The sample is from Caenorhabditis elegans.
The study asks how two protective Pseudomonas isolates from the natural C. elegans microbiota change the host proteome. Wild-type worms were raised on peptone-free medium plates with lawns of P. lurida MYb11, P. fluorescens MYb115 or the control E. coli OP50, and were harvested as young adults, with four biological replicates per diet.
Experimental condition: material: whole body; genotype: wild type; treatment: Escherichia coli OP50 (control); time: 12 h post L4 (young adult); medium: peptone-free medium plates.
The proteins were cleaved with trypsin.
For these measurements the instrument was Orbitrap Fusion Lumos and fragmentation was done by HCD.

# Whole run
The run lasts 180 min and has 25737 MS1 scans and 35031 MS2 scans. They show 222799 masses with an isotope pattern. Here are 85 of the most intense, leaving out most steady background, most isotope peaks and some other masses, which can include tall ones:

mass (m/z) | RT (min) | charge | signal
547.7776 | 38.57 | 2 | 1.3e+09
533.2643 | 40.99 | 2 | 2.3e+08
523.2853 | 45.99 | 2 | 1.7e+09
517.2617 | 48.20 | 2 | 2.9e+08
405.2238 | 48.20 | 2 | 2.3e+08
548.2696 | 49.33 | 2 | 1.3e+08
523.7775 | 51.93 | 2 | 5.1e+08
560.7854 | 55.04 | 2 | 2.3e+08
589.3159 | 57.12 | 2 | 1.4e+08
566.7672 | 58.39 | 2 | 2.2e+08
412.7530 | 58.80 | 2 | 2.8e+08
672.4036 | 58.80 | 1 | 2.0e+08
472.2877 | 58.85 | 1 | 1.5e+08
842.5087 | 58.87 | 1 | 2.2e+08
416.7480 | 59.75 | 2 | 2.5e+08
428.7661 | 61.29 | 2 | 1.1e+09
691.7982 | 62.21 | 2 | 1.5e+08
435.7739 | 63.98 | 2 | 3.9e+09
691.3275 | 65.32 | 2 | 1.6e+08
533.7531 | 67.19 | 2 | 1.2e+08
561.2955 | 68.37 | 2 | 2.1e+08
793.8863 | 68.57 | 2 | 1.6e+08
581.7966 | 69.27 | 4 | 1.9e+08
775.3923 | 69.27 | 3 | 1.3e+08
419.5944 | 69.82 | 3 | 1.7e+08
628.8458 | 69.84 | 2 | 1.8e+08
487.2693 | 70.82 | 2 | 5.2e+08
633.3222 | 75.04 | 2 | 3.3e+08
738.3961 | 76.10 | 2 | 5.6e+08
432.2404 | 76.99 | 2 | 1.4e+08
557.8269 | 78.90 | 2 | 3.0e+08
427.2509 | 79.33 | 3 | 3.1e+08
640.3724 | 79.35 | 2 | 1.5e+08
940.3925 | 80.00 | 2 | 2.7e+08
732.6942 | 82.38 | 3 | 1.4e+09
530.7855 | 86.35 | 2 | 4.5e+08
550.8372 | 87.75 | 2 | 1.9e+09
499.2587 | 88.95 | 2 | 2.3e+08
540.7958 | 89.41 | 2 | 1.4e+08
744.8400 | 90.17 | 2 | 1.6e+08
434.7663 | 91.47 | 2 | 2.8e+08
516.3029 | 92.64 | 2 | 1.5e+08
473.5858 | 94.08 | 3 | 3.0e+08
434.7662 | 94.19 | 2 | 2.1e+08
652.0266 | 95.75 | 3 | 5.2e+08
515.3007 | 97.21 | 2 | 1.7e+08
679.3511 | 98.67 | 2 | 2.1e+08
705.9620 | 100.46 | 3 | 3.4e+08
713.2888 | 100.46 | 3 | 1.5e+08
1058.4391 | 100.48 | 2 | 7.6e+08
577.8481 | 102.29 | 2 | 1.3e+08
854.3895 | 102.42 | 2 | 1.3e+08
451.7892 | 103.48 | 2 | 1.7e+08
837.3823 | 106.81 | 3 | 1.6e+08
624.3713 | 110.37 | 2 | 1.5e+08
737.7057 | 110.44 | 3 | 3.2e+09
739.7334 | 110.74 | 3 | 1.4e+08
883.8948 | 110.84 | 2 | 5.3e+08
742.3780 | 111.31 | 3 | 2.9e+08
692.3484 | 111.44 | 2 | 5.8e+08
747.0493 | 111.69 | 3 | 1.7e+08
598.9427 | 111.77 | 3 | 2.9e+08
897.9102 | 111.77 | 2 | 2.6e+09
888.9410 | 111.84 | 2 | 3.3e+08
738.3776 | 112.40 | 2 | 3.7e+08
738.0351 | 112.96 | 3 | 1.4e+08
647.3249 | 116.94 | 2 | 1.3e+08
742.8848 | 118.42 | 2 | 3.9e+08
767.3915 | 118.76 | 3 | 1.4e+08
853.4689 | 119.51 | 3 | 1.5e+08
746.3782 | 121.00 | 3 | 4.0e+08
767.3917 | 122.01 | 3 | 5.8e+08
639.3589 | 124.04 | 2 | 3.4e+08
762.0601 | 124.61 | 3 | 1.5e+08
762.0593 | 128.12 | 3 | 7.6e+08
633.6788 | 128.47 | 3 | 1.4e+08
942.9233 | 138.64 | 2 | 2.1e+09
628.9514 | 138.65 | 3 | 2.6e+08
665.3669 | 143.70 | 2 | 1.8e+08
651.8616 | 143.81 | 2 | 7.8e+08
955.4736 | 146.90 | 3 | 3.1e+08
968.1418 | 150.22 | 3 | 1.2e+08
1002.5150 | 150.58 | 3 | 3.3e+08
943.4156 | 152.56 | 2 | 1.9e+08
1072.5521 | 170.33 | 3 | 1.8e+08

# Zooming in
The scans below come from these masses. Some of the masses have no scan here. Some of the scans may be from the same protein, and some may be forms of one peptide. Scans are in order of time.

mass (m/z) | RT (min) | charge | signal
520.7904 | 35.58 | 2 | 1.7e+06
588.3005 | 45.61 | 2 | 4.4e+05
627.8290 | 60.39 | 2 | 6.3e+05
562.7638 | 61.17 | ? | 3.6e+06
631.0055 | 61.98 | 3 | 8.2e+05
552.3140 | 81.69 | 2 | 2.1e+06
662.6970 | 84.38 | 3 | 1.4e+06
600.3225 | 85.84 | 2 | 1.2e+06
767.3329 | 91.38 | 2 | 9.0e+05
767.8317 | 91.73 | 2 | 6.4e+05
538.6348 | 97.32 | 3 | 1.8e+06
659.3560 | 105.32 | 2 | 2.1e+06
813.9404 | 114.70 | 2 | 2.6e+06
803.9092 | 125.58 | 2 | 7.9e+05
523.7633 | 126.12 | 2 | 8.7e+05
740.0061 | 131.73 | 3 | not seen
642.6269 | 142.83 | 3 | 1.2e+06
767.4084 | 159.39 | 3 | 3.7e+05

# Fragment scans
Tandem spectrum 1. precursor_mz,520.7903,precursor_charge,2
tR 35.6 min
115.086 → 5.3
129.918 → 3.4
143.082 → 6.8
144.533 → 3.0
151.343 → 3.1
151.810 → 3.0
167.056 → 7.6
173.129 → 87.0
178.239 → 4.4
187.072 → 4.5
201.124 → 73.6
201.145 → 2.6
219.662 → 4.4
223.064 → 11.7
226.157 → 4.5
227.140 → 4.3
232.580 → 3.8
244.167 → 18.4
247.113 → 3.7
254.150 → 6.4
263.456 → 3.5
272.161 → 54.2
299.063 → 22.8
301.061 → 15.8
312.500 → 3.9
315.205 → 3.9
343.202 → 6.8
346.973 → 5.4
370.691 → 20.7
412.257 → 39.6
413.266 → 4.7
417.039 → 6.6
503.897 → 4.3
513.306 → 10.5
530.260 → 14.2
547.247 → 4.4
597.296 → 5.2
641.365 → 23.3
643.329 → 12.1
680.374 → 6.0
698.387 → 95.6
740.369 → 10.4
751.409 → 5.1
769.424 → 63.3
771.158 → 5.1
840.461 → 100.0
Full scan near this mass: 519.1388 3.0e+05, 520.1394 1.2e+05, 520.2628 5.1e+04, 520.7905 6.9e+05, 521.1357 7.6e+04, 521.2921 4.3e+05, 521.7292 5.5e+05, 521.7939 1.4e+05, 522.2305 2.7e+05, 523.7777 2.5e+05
Top candidate: SLAAGGATPAPK (99%)
From: Ribosomal L1 domain-containing protein (CELE_F53F4.11, Q20720)
Interpreted peaks: 115.086 is internal-AA-CO, 143.082 is internal-AA, 173.129 is a2, 201.124 is b2, 226.157 is y2-H2O, 227.140 is y2-NH3, 244.167 is y2, 254.150 is b3-H2O, 272.161 is b3, 315.205 is y3, 343.202 is b4, 412.257 is y4, 513.306 is y5, 641.365 is y7, 680.374 is y8-H2O, 698.387 is y8, 751.409 is y9-H2O, 769.424 is y9, 840.461 is y10

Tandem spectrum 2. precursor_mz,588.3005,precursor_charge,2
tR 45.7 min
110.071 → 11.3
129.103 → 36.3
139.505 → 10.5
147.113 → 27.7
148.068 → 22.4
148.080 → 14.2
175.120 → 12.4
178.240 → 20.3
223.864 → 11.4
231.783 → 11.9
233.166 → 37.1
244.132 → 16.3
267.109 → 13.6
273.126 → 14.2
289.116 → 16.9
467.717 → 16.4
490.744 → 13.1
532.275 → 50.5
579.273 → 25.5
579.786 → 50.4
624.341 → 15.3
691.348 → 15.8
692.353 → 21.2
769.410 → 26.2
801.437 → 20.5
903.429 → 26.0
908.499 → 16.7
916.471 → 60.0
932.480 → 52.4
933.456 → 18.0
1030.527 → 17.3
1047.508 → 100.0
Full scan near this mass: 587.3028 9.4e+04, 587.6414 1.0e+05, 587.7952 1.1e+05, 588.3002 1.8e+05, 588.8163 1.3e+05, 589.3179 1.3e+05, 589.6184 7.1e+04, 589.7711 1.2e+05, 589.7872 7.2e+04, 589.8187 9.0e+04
Top candidate: KDYTTSYGLK (85%)
From: Laminin-like protein epi-1 (epi-1, Q21313)
Interpreted peaks: 129.103 is y1-H2O, 147.113 is y1, 244.132 is b2, 579.786 is precursor-NH3^2, 769.410 is y7, 932.480 is y8, 1047.508 is y9

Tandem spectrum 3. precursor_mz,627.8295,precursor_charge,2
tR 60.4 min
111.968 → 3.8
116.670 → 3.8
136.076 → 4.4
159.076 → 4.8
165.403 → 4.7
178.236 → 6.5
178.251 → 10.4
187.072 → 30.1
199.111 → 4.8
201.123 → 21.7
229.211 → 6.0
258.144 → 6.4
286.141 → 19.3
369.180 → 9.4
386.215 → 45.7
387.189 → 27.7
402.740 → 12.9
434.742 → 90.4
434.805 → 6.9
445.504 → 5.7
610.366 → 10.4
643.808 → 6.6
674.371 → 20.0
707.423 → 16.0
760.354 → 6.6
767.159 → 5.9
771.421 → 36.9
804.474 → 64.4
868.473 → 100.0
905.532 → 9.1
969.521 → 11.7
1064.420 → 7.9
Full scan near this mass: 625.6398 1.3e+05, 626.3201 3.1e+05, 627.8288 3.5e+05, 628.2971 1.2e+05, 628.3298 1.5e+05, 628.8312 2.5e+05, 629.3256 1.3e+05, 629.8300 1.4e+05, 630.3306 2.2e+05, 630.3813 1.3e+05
Top candidate: GEVTPPPAM[Oxidation]LAR (90%)
From: Palmitoyl-CoA hydrolase (C17C3.1, Q9BIA9)
Interpreted peaks: 159.076 is a2, 187.072 is b2, 201.123 is internal-VT, 258.144 is a3, 286.141 is b3, 369.180 is b4-H2O, 386.215 is y7^2, 387.189 is b4, 402.740 is y8-CH4SO^2, 434.742 is y8^2, 610.366 is y6-CH4SO, 674.371 is y6, 707.423 is y7-CH4SO, 771.421 is y7, 804.474 is y8-CH4SO, 868.473 is y8, 969.521 is y9

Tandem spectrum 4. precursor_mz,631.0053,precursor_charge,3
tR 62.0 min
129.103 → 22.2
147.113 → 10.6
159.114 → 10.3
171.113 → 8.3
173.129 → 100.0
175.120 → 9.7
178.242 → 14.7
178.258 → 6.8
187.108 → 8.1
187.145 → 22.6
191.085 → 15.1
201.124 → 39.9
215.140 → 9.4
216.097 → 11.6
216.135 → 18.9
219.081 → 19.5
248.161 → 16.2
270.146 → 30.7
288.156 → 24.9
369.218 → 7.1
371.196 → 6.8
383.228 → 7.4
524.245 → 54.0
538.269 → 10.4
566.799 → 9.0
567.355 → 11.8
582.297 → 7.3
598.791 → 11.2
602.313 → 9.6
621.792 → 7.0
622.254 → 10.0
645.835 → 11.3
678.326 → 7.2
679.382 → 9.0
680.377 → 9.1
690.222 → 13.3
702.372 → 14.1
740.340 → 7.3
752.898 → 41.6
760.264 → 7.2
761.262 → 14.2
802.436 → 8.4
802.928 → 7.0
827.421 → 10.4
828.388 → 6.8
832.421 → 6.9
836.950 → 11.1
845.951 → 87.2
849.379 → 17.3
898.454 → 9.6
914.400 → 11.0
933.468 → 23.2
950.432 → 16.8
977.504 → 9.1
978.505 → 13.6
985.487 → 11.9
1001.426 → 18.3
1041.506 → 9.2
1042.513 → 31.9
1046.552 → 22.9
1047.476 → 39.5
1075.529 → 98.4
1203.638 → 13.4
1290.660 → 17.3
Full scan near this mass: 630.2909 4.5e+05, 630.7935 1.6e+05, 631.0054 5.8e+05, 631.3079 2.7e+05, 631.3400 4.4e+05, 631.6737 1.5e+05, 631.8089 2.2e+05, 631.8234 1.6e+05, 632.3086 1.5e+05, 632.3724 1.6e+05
Top candidate: TVSVTLSKPNSVETAETK (99%)
From: Laminin-like protein epi-1 (epi-1, Q21313)
Interpreted peaks: 129.103 is y1-H2O, 147.113 is y1, 159.114 is internal-VS-CO, 173.129 is a2, 187.108 is internal-VS, 187.145 is internal-TL-CO, 201.124 is b2, 215.140 is internal-TL, 216.135 is internal-SK, 248.161 is y2, 270.146 is b3-H2O, 288.156 is b3, 369.218 is b4-H2O, 538.269 is y10^2, 602.313 is y11^2, 645.835 is y12^2, 678.326 is y6, 702.372 is y13^2, 752.898 is y14^2, 802.436 is y15^2, 836.950 is y16-H2O^2, 845.951 is y16^2, 1075.529 is y10, 1290.660 is y12

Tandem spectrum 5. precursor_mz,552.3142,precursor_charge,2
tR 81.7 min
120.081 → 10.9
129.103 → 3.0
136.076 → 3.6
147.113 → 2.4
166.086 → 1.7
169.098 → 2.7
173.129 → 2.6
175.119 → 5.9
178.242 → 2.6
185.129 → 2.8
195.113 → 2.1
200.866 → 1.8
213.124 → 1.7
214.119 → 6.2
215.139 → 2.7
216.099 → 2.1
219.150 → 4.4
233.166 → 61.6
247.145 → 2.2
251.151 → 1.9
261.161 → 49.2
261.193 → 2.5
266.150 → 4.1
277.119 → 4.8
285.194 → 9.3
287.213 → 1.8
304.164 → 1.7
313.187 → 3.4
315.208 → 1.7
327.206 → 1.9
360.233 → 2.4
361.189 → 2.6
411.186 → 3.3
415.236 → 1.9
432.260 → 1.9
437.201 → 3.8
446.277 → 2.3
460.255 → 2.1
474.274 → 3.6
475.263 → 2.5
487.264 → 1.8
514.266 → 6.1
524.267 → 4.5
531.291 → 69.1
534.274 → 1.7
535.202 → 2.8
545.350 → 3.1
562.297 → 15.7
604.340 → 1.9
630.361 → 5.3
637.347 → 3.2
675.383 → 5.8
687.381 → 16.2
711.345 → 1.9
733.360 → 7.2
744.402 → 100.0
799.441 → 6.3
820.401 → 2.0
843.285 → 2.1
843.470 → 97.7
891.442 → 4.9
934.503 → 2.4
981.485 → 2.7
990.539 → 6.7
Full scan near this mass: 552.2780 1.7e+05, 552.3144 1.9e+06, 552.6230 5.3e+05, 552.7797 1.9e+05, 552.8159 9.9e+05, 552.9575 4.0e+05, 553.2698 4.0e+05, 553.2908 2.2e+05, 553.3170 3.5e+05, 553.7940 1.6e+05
Top candidate: LFVGGVPTSAR (99%)
From: Laminin-like protein epi-1 (epi-1, Q21313)
Interpreted peaks: 120.081 is F immonium, 175.119 is y1, 214.119 is internal-VGG, 219.150 is internal-FV-CO, 233.166 is a2, 247.145 is internal-FV, 261.161 is b2, 266.150 is y5^2, 304.164 is internal-FVG, 313.187 is internal-VGGV, 360.233 is b3, 361.189 is internal-FVGG, 446.277 is a5, 474.274 is b5, 487.264 is y10-NH3^2, 514.266 is y5-NH3, 531.291 is y5, 630.361 is y6, 687.381 is y7, 744.402 is y8, 843.470 is y9, 990.539 is y10

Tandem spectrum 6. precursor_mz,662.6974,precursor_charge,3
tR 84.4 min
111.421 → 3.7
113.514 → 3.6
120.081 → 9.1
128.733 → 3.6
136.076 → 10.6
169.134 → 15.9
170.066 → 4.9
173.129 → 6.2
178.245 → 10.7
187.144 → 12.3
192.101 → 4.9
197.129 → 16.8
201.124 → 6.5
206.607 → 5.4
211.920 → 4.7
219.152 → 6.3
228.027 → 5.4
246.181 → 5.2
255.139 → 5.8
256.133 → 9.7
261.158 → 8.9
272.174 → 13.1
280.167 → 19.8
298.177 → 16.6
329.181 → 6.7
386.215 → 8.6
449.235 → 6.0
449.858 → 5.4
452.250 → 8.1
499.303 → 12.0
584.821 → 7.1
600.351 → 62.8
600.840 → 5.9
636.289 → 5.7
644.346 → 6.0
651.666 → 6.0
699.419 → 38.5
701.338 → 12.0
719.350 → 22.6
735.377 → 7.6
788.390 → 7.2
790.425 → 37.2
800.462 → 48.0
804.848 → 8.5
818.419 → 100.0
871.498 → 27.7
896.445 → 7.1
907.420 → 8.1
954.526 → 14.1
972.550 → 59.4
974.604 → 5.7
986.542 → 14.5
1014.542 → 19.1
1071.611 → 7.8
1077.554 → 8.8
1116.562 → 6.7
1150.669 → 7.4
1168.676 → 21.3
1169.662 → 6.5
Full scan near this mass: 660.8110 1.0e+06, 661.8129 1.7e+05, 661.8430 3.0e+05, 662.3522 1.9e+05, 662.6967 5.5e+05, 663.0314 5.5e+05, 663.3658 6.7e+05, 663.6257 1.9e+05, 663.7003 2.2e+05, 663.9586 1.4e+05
Top candidate: YRNPTSVPVTATVTINPR (99%)
From: Laminin-like protein epi-1 (epi-1, Q21313)
Interpreted peaks: 136.076 is Y immonium, 169.134 is internal-VP-CO, 173.129 is internal-VT-CO, 197.129 is internal-VP, 201.124 is internal-VT, 272.174 is y2, 280.167 is internal-PVT-H2O, 298.177 is internal-PVT, 329.181 is internal-TIN, 386.215 is y3, 449.235 is b8-H2O^2, 499.303 is y4, 600.351 is y5, 644.346 is b12^2, 699.419 is y6, 701.338 is b6-H2O, 719.350 is b6, 790.425 is a7, 800.462 is y7, 818.419 is b7, 871.498 is y8, 954.526 is y9-H2O, 972.550 is y9, 986.542 is a9, 1014.542 is b9, 1071.611 is y10, 1150.669 is y11-H2O, 1168.676 is y11

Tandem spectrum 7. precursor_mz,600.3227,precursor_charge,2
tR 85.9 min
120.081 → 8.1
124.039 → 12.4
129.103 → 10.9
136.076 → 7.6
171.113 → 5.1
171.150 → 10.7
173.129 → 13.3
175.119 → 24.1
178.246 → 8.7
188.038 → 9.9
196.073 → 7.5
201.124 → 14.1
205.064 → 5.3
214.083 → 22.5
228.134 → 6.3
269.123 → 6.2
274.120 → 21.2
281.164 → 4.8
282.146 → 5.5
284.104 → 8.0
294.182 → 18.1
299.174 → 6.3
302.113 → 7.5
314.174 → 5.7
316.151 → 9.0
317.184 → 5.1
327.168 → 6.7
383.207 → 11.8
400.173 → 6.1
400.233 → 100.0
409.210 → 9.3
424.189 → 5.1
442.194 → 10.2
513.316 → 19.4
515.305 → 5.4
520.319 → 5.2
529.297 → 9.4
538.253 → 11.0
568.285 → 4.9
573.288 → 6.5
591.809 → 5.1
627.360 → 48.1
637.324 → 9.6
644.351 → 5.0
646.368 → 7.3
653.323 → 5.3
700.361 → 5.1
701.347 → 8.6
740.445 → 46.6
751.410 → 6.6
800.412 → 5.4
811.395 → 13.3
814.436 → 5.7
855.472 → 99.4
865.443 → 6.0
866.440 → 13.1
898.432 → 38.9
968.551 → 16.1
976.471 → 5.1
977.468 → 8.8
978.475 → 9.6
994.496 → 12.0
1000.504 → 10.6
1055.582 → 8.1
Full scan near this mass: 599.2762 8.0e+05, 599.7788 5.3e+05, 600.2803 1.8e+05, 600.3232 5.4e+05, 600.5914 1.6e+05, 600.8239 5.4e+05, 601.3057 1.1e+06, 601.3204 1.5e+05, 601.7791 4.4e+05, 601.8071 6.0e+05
Top candidate: GSSLDLNIPQR (99%)
From: Laminin-like protein epi-1 (epi-1, Q21313)
Interpreted peaks: 173.129 is internal-SL-CO, 175.119 is y1, 201.124 is internal-SL, 214.083 is b3-H2O, 228.134 is internal-LN, 316.151 is internal-SLD, 327.168 is b4-H2O, 383.207 is y3-NH3, 400.233 is y3, 442.194 is b5-H2O, 513.316 is y4, 573.288 is b6, 591.809 is precursor-NH3^2, 627.360 is y5, 740.445 is y6, 800.412 is b8, 855.472 is y7, 968.551 is y8, 1055.582 is y9

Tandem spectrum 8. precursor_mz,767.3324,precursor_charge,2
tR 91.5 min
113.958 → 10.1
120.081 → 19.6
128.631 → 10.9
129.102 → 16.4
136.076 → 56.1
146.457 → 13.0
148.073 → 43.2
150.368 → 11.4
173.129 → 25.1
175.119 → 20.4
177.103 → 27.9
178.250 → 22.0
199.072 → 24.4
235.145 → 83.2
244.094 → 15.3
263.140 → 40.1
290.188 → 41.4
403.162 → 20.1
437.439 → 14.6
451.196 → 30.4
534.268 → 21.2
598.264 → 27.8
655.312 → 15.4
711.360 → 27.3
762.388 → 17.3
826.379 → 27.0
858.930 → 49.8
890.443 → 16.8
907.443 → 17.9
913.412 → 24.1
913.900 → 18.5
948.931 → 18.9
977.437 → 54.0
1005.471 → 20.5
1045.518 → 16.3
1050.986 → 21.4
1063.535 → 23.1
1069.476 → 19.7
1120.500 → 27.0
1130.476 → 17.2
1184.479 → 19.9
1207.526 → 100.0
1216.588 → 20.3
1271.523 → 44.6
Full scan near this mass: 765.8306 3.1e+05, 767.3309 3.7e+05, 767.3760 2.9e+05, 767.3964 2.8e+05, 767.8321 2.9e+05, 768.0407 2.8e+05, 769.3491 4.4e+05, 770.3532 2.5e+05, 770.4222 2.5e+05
Top candidate: VYSDDQDLFEM[Oxidation]R (99%)
From: Palmitoyl-CoA hydrolase (C17C3.1, Q9BIA9)
Interpreted peaks: 120.081 is F immonium, 136.076 is Y immonium, 175.119 is y1, 235.145 is a2, 263.140 is b2, 451.196 is y3, 534.268 is y4-CH4SO, 598.264 is y4, 711.360 is y5, 826.379 is y6, 890.443 is y7-CH4SO, 1005.471 is y8-CH4SO, 1069.476 is y8, 1184.479 is y9, 1207.526 is y10-CH4SO, 1271.523 is y10

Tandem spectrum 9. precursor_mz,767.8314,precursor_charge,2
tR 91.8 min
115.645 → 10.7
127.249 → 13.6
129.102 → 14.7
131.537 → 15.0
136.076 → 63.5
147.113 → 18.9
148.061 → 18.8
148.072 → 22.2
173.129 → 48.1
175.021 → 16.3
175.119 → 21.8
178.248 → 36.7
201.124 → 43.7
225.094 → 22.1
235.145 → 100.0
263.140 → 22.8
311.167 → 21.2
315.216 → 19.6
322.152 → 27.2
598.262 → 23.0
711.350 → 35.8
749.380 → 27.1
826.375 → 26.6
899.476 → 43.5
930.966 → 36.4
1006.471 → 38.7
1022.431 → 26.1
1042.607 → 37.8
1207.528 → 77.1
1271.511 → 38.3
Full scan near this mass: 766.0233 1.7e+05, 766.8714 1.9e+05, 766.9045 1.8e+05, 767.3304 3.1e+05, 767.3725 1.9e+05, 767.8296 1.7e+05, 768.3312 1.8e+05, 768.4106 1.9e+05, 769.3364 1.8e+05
Top candidate: VYSDDQDLFEM[Oxidation]R at M+1 (99%)
From: Palmitoyl-CoA hydrolase (C17C3.1, Q9BIA9)
Interpreted peaks: 136.076 is Y immonium, 175.119 is y1, 235.145 is a2, 263.140 is b2, 322.152 is y2, 598.262 is y4, 711.350 is y5, 826.375 is y6, 1207.528 is y10-CH4SO, 1271.511 is y10

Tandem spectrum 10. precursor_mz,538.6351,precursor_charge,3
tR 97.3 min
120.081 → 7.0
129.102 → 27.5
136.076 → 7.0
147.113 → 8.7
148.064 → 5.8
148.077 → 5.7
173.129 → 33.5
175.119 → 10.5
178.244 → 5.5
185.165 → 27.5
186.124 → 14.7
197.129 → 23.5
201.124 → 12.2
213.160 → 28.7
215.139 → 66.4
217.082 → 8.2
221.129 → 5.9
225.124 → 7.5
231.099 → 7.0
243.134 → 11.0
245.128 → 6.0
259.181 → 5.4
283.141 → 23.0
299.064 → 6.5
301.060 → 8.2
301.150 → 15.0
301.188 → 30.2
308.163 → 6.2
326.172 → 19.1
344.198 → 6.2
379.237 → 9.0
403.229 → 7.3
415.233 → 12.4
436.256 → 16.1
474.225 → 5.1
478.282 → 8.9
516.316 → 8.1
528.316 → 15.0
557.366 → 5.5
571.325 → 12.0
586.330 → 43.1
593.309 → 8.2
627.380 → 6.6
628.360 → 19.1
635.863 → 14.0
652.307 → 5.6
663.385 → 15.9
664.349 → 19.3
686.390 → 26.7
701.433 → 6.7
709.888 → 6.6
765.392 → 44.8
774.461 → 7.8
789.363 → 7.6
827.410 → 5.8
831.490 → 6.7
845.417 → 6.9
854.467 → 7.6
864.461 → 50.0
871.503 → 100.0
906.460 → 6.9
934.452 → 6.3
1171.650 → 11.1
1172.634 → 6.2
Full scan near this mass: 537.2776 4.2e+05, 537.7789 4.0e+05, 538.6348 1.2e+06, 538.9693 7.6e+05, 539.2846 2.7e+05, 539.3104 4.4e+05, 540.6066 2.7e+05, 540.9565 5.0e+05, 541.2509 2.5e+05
Top candidate: EITVDGKPFVLNPGK (99%)
From: Laminin-like protein epi-1 (epi-1, Q21313)
Interpreted peaks: 120.081 is F immonium, 129.102 is y1-H2O, 147.113 is y1, 173.129 is internal-TV-CO, 186.124 is y2-H2O, 201.124 is internal-TV, 215.139 is a2, 225.124 is b2-H2O, 243.134 is b2, 245.128 is internal-PF, 301.150 is internal-DGK, 301.188 is y3, 326.172 is b3-H2O, 344.198 is internal-PFV, 415.233 is y4, 436.256 is y8^2, 528.316 is y5, 571.325 is internal-PFVLN, 586.330 is y11^2, 627.380 is y6, 635.863 is y12^2, 686.390 is y13^2, 774.461 is y7, 871.503 is y8, 1171.650 is y11
Probable co-eluting peptide: VLVTADGVFR/2 at m/z 538.81, with 175.119 is y1, 213.160 is b2, 478.282 is y4, 593.309 is y5, 765.392 is y7, 864.461 is y8

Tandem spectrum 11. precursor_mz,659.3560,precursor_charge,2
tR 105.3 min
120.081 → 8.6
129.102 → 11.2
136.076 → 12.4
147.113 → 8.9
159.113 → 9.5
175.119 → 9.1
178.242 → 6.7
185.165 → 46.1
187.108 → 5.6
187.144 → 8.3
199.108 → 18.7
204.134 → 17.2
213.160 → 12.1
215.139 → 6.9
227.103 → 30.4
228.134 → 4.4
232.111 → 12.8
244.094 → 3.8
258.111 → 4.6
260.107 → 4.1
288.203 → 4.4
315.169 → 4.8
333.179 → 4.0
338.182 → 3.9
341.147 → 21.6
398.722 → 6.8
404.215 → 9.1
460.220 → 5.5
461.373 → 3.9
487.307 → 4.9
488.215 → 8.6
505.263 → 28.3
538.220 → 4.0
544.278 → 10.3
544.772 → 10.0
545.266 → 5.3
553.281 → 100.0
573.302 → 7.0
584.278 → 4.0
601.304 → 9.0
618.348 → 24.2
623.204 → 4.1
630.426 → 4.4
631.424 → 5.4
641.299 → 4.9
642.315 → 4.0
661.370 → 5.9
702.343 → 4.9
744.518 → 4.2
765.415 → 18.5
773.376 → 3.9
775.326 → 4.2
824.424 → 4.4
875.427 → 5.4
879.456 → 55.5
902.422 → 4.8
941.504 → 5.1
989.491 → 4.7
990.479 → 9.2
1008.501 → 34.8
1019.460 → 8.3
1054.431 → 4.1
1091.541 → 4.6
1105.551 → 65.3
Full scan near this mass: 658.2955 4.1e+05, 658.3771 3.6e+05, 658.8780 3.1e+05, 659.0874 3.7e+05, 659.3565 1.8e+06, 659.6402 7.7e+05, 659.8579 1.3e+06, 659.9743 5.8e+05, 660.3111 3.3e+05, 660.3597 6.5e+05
Top candidate: LVPENFLTAEGK (99%)
From: Laminin-like protein epi-1 (epi-1, Q21313)
Interpreted peaks: 120.081 is F immonium, 129.102 is y1-H2O, 147.113 is y1, 185.165 is a2, 187.108 is y2-NH3, 187.144 is internal-LT-CO, 199.108 is internal-PE-CO, 204.134 is y2, 213.160 is b2, 215.139 is internal-LT, 227.103 is internal-PE, 244.094 is internal-EN, 258.111 is internal-AEG, 315.169 is y3-H2O, 333.179 is y3, 341.147 is internal-PEN, 404.215 is y4, 488.215 is internal-PENF, 505.263 is y5, 544.278 is y10-H2O^2, 544.772 is y10-NH3^2, 553.281 is y10^2, 618.348 is y6, 702.343 is internal-PENFLT, 765.415 is y7, 879.456 is y8, 990.479 is y9-H2O, 1008.501 is y9, 1105.551 is y10

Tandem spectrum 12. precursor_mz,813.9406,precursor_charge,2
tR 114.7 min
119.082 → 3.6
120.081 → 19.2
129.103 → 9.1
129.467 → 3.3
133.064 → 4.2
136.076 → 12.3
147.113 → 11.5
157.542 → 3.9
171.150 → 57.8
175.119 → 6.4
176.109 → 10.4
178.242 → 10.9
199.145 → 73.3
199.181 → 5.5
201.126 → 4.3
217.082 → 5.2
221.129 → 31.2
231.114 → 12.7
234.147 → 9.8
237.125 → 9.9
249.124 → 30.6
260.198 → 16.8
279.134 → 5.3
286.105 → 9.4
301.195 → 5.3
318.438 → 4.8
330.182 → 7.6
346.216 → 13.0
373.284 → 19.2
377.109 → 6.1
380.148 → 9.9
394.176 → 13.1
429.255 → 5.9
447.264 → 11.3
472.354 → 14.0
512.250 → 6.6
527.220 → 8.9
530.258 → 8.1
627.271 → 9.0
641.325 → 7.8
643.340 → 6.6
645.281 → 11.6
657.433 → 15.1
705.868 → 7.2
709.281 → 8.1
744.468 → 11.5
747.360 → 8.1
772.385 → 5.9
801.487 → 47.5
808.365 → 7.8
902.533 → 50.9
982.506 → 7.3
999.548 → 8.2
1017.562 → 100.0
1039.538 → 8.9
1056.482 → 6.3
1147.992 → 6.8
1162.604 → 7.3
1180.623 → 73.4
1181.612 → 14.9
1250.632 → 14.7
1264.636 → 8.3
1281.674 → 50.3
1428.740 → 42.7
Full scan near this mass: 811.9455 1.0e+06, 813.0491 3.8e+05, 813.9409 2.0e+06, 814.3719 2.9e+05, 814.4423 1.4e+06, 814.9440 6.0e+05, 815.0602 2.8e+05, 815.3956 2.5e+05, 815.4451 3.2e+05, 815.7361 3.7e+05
Top candidate: VVFTYDTGSGQVIIK (99%)
From: Laminin-like protein epi-1 (epi-1, Q21313)
Interpreted peaks: 120.081 is F immonium, 129.103 is y1-H2O, 136.076 is Y immonium, 147.113 is y1, 171.150 is a2, 199.145 is b2, 217.082 is internal-DT, 221.129 is internal-FT-CO, 231.114 is internal-FT-H2O, 249.124 is internal-FT, 260.198 is y2, 346.216 is b3, 373.284 is y3, 380.148 is internal-TYD, 429.255 is b4-H2O, 447.264 is b4, 472.354 is y4, 527.220 is internal-FTYD, 657.433 is y6, 705.868 is y13-H2O^2, 744.468 is y7, 801.487 is y8, 902.533 is y9, 999.548 is y10-H2O, 1017.562 is y10, 1162.604 is y11-H2O, 1180.623 is y11, 1264.636 is y12-NH3, 1281.674 is y12, 1428.740 is y13

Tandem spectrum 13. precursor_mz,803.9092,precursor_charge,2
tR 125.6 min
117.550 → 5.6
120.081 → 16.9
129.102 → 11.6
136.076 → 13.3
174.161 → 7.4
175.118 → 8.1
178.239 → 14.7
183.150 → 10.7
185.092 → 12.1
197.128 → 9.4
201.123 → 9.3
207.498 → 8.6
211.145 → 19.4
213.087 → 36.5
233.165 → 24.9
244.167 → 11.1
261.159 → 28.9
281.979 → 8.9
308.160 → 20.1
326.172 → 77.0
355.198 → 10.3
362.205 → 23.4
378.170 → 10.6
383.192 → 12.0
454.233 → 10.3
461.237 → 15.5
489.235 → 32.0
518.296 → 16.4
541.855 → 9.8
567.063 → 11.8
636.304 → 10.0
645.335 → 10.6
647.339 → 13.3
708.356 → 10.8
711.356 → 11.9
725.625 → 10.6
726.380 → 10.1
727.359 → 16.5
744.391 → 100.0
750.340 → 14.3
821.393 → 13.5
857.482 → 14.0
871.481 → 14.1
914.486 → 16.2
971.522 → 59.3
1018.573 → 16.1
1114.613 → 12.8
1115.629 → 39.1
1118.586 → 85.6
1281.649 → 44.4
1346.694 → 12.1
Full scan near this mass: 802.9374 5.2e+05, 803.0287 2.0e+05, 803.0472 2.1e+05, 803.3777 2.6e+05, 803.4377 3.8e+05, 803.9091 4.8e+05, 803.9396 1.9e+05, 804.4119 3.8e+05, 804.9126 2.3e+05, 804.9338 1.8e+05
Top candidate: DPLYFGGLPEGVTNK (99%)
From: Laminin-like protein epi-1 (epi-1, Q21313)
Interpreted peaks: 120.081 is F immonium, 129.102 is y1-H2O, 136.076 is Y immonium, 183.150 is internal-PL-CO, 185.092 is a2, 201.123 is internal-VT, 211.145 is internal-PL, 213.087 is b2, 261.159 is y2, 308.160 is b3-H2O, 326.172 is b3, 362.205 is y3, 383.192 is internal-PEGV, 461.237 is a4, 489.235 is b4, 518.296 is y5, 636.304 is b5, 647.339 is y6, 726.380 is y7-H2O, 727.359 is y7-NH3, 744.391 is y7, 750.340 is b7, 857.482 is y8, 914.486 is y9, 971.522 is y10, 1118.586 is y11, 1281.649 is y12

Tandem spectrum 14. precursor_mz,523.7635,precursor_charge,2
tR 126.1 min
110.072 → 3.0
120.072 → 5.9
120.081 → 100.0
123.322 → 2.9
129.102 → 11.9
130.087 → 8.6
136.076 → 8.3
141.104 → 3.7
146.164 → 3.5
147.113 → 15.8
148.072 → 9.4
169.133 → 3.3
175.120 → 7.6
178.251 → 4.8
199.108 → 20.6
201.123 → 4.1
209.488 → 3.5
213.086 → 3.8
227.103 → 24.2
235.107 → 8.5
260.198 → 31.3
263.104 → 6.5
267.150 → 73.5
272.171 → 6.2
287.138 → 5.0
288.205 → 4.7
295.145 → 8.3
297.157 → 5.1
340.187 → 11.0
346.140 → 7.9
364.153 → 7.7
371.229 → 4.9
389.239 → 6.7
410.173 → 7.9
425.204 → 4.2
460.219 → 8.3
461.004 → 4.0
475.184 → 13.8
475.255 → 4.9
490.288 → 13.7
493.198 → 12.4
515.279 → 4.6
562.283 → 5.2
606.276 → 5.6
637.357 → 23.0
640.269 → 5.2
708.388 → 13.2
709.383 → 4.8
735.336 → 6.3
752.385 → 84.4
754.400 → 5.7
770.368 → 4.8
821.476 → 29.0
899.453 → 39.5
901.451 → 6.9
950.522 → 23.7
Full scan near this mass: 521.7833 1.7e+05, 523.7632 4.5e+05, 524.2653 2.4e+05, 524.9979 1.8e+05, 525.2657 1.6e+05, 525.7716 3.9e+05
Top candidate: FFDFTELK (99%)
From: Palmitoyl-CoA hydrolase (C17C3.1, Q9BIA9)
Interpreted peaks: 120.081 is F immonium, 129.102 is y1-H2O, 130.087 is y1-NH3, 147.113 is y1, 235.107 is internal-FD-CO, 260.198 is y2, 263.104 is internal-FD, 267.150 is a2, 295.145 is b2, 346.140 is internal-DFT-H2O, 364.153 is internal-DFT, 371.229 is y3-H2O, 389.239 is y3, 410.173 is b3, 490.288 is y4, 493.198 is internal-DFTE, 637.357 is y5, 752.385 is y6, 899.453 is y7

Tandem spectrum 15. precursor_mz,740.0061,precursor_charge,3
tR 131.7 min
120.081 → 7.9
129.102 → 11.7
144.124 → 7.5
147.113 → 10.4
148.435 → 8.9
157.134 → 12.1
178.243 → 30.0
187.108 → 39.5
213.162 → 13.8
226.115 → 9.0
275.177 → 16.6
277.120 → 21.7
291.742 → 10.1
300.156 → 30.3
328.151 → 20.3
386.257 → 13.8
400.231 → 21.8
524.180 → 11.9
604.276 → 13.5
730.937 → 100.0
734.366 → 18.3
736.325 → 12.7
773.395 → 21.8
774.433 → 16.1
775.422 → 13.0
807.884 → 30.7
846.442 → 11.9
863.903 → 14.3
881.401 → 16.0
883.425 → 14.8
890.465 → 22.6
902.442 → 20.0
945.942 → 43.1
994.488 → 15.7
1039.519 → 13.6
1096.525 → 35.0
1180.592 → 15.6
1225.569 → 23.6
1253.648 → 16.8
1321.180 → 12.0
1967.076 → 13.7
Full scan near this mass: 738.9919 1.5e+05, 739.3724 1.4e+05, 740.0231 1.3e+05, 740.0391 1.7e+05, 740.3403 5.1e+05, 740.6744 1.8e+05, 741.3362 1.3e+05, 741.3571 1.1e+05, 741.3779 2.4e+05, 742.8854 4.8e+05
Top candidate: [Acetyl]-ADVFEFELEGHESQASPQR (90%)
From: Ribosomal protein S6 kinase beta (rsks-1, Q9NAH6)
Interpreted peaks: 120.081 is F immonium, 300.156 is a3, 328.151 is b3, 400.231 is y3, 604.276 is y11-H2O^2, 773.395 is y7, 807.884 is y14^2, 863.903 is y15-NH3^2, 902.442 is y8, 945.942 is y16^2, 1096.525 is y10, 1225.569 is y11

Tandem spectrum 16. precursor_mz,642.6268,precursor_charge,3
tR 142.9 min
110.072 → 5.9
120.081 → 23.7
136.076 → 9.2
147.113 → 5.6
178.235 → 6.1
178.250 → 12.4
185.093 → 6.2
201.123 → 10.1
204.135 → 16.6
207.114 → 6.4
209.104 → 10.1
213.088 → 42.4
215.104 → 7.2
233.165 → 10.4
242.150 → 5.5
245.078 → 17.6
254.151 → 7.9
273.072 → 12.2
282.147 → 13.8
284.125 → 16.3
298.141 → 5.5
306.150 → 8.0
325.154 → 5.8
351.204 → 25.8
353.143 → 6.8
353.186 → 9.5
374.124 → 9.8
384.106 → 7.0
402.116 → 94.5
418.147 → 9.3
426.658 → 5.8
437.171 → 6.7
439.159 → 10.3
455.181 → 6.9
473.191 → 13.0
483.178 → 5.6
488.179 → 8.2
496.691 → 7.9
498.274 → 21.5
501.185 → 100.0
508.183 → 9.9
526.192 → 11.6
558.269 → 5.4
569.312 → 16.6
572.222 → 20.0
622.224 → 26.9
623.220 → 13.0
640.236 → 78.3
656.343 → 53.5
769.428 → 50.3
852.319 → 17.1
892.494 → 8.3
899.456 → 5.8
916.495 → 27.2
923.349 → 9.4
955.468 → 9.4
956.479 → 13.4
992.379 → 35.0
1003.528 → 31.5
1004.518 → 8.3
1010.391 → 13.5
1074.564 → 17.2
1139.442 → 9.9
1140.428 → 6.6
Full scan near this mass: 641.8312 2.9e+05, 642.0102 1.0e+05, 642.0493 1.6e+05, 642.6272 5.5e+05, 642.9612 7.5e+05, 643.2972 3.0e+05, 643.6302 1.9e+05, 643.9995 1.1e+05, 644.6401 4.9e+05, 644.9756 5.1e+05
Top candidate: HADDSNPDASFLSAFFGK (99%)
From: Laminin-like protein epi-1 (epi-1, Q21313)
Interpreted peaks: 110.072 is H immonium, 120.081 is F immonium, 147.113 is y1, 185.093 is internal-PD-CO, 201.123 is internal-LS, 204.135 is y2, 209.104 is b2, 213.088 is internal-PD, 284.125 is internal-PDA, 351.204 is y3, 418.147 is b8-NH3^2, 426.658 is b8^2, 439.159 is b4, 496.691 is b10-H2O^2, 498.274 is y4, 508.183 is b5-H2O, 526.192 is b5, 569.312 is y5, 622.224 is b6-H2O, 640.236 is b6, 656.343 is y6, 769.428 is y7, 852.319 is b8, 916.495 is y8, 923.349 is b9, 992.379 is b10-H2O, 1003.528 is y9, 1010.391 is b10, 1074.564 is y10, 1139.442 is b11-H2O, 1140.428 is b11-NH3

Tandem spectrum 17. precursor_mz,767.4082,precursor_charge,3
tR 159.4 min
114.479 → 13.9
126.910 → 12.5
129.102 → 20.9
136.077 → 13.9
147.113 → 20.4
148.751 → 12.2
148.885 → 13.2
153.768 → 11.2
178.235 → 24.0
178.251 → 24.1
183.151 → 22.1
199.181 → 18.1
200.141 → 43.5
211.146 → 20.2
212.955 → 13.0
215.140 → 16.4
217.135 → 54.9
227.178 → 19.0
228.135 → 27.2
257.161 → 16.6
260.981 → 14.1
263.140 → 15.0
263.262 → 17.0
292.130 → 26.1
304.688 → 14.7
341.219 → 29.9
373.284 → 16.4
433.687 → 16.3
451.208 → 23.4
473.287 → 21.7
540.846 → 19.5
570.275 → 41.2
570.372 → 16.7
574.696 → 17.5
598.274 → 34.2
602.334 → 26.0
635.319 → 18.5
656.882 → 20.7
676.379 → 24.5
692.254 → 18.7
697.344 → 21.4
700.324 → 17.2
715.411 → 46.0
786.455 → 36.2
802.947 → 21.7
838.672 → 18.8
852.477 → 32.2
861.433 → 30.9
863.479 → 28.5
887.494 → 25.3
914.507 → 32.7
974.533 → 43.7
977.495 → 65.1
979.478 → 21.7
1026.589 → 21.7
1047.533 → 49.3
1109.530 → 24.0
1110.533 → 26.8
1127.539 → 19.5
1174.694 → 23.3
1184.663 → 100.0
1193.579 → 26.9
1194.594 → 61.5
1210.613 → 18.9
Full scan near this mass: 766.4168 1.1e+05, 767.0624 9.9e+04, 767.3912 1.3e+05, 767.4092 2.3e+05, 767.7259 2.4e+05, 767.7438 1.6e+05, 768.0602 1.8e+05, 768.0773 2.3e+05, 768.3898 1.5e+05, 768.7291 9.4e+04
Top candidate: C[Pyro-carbamidomethyl]PLPFVYQKPISTAIENALR (70%)
From: Ribosomal L1 domain-containing protein (CELE_F53F4.11, Q20720), if the peptide is right
Interpreted peaks: 136.077 is Y immonium, 451.208 is b4, 473.287 is y4, 598.274 is b5, 602.334 is y5, 656.882 is y12^2, 697.344 is b6, 715.411 is y6, 786.455 is y7, 887.494 is y8, 974.533 is y9, 1184.663 is y11

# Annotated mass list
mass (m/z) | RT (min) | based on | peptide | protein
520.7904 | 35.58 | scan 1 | SLAAGGATPAPK | Ribosomal L1 domain-containing protein (Q20720)
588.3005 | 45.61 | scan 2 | KDYTTSYGLK | epi-1
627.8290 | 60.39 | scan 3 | GEVTPPPAM[Oxidation]LAR | C17C3.1
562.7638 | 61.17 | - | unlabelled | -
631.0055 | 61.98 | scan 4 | TVSVTLSKPNSVETAETK | epi-1
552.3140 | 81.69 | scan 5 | LFVGGVPTSAR | epi-1
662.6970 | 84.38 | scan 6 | YRNPTSVPVTATVTINPR | epi-1
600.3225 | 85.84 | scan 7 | GSSLDLNIPQR | epi-1
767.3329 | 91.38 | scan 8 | VYSDDQDLFEM[Oxidation]R | C17C3.1
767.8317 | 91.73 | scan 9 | VYSDDQDLFEM[Oxidation]R at M+1 | C17C3.1
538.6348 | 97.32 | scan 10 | EITVDGKPFVLNPGK | epi-1
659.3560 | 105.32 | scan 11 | LVPENFLTAEGK | epi-1
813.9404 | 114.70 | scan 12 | VVFTYDTGSGQVIIK | epi-1
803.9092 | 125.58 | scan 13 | DPLYFGGLPEGVTNK | epi-1
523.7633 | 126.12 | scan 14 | FFDFTELK | C17C3.1
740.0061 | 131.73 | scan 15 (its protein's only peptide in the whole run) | [Acetyl]-ADVFEFELEGHESQASPQR | rsks-1 (rests on one peptide)
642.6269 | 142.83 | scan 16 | HADDSNPDASFLSAFFGK | epi-1
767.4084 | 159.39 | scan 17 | C[Pyro-carbamidomethyl]PLPFVYQKPISTAIENALR (uncertain) | Ribosomal L1 domain-containing protein (Q20720), if the peptide is right

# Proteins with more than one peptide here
- Scans 2, 4, 5, 6, 7, 10, 11, 12, 13 and 16: 10 peptides of Laminin-like protein epi-1 (epi-1, Q21313). These scans cover residues 914-931, 956-970, 1668-1677, 1729-1740, 2699-2709, 2797-2814, 2834-2844, 3182-3199, 3369-3383 and 3608-3622 of its 3672 residues.
- Scans 3, 8, 9 and 14: 3 peptides of Palmitoyl-CoA hydrolase (C17C3.1, Q9BIA9). These scans cover residues 54-61, 195-206 and 214-225 of its 357 residues.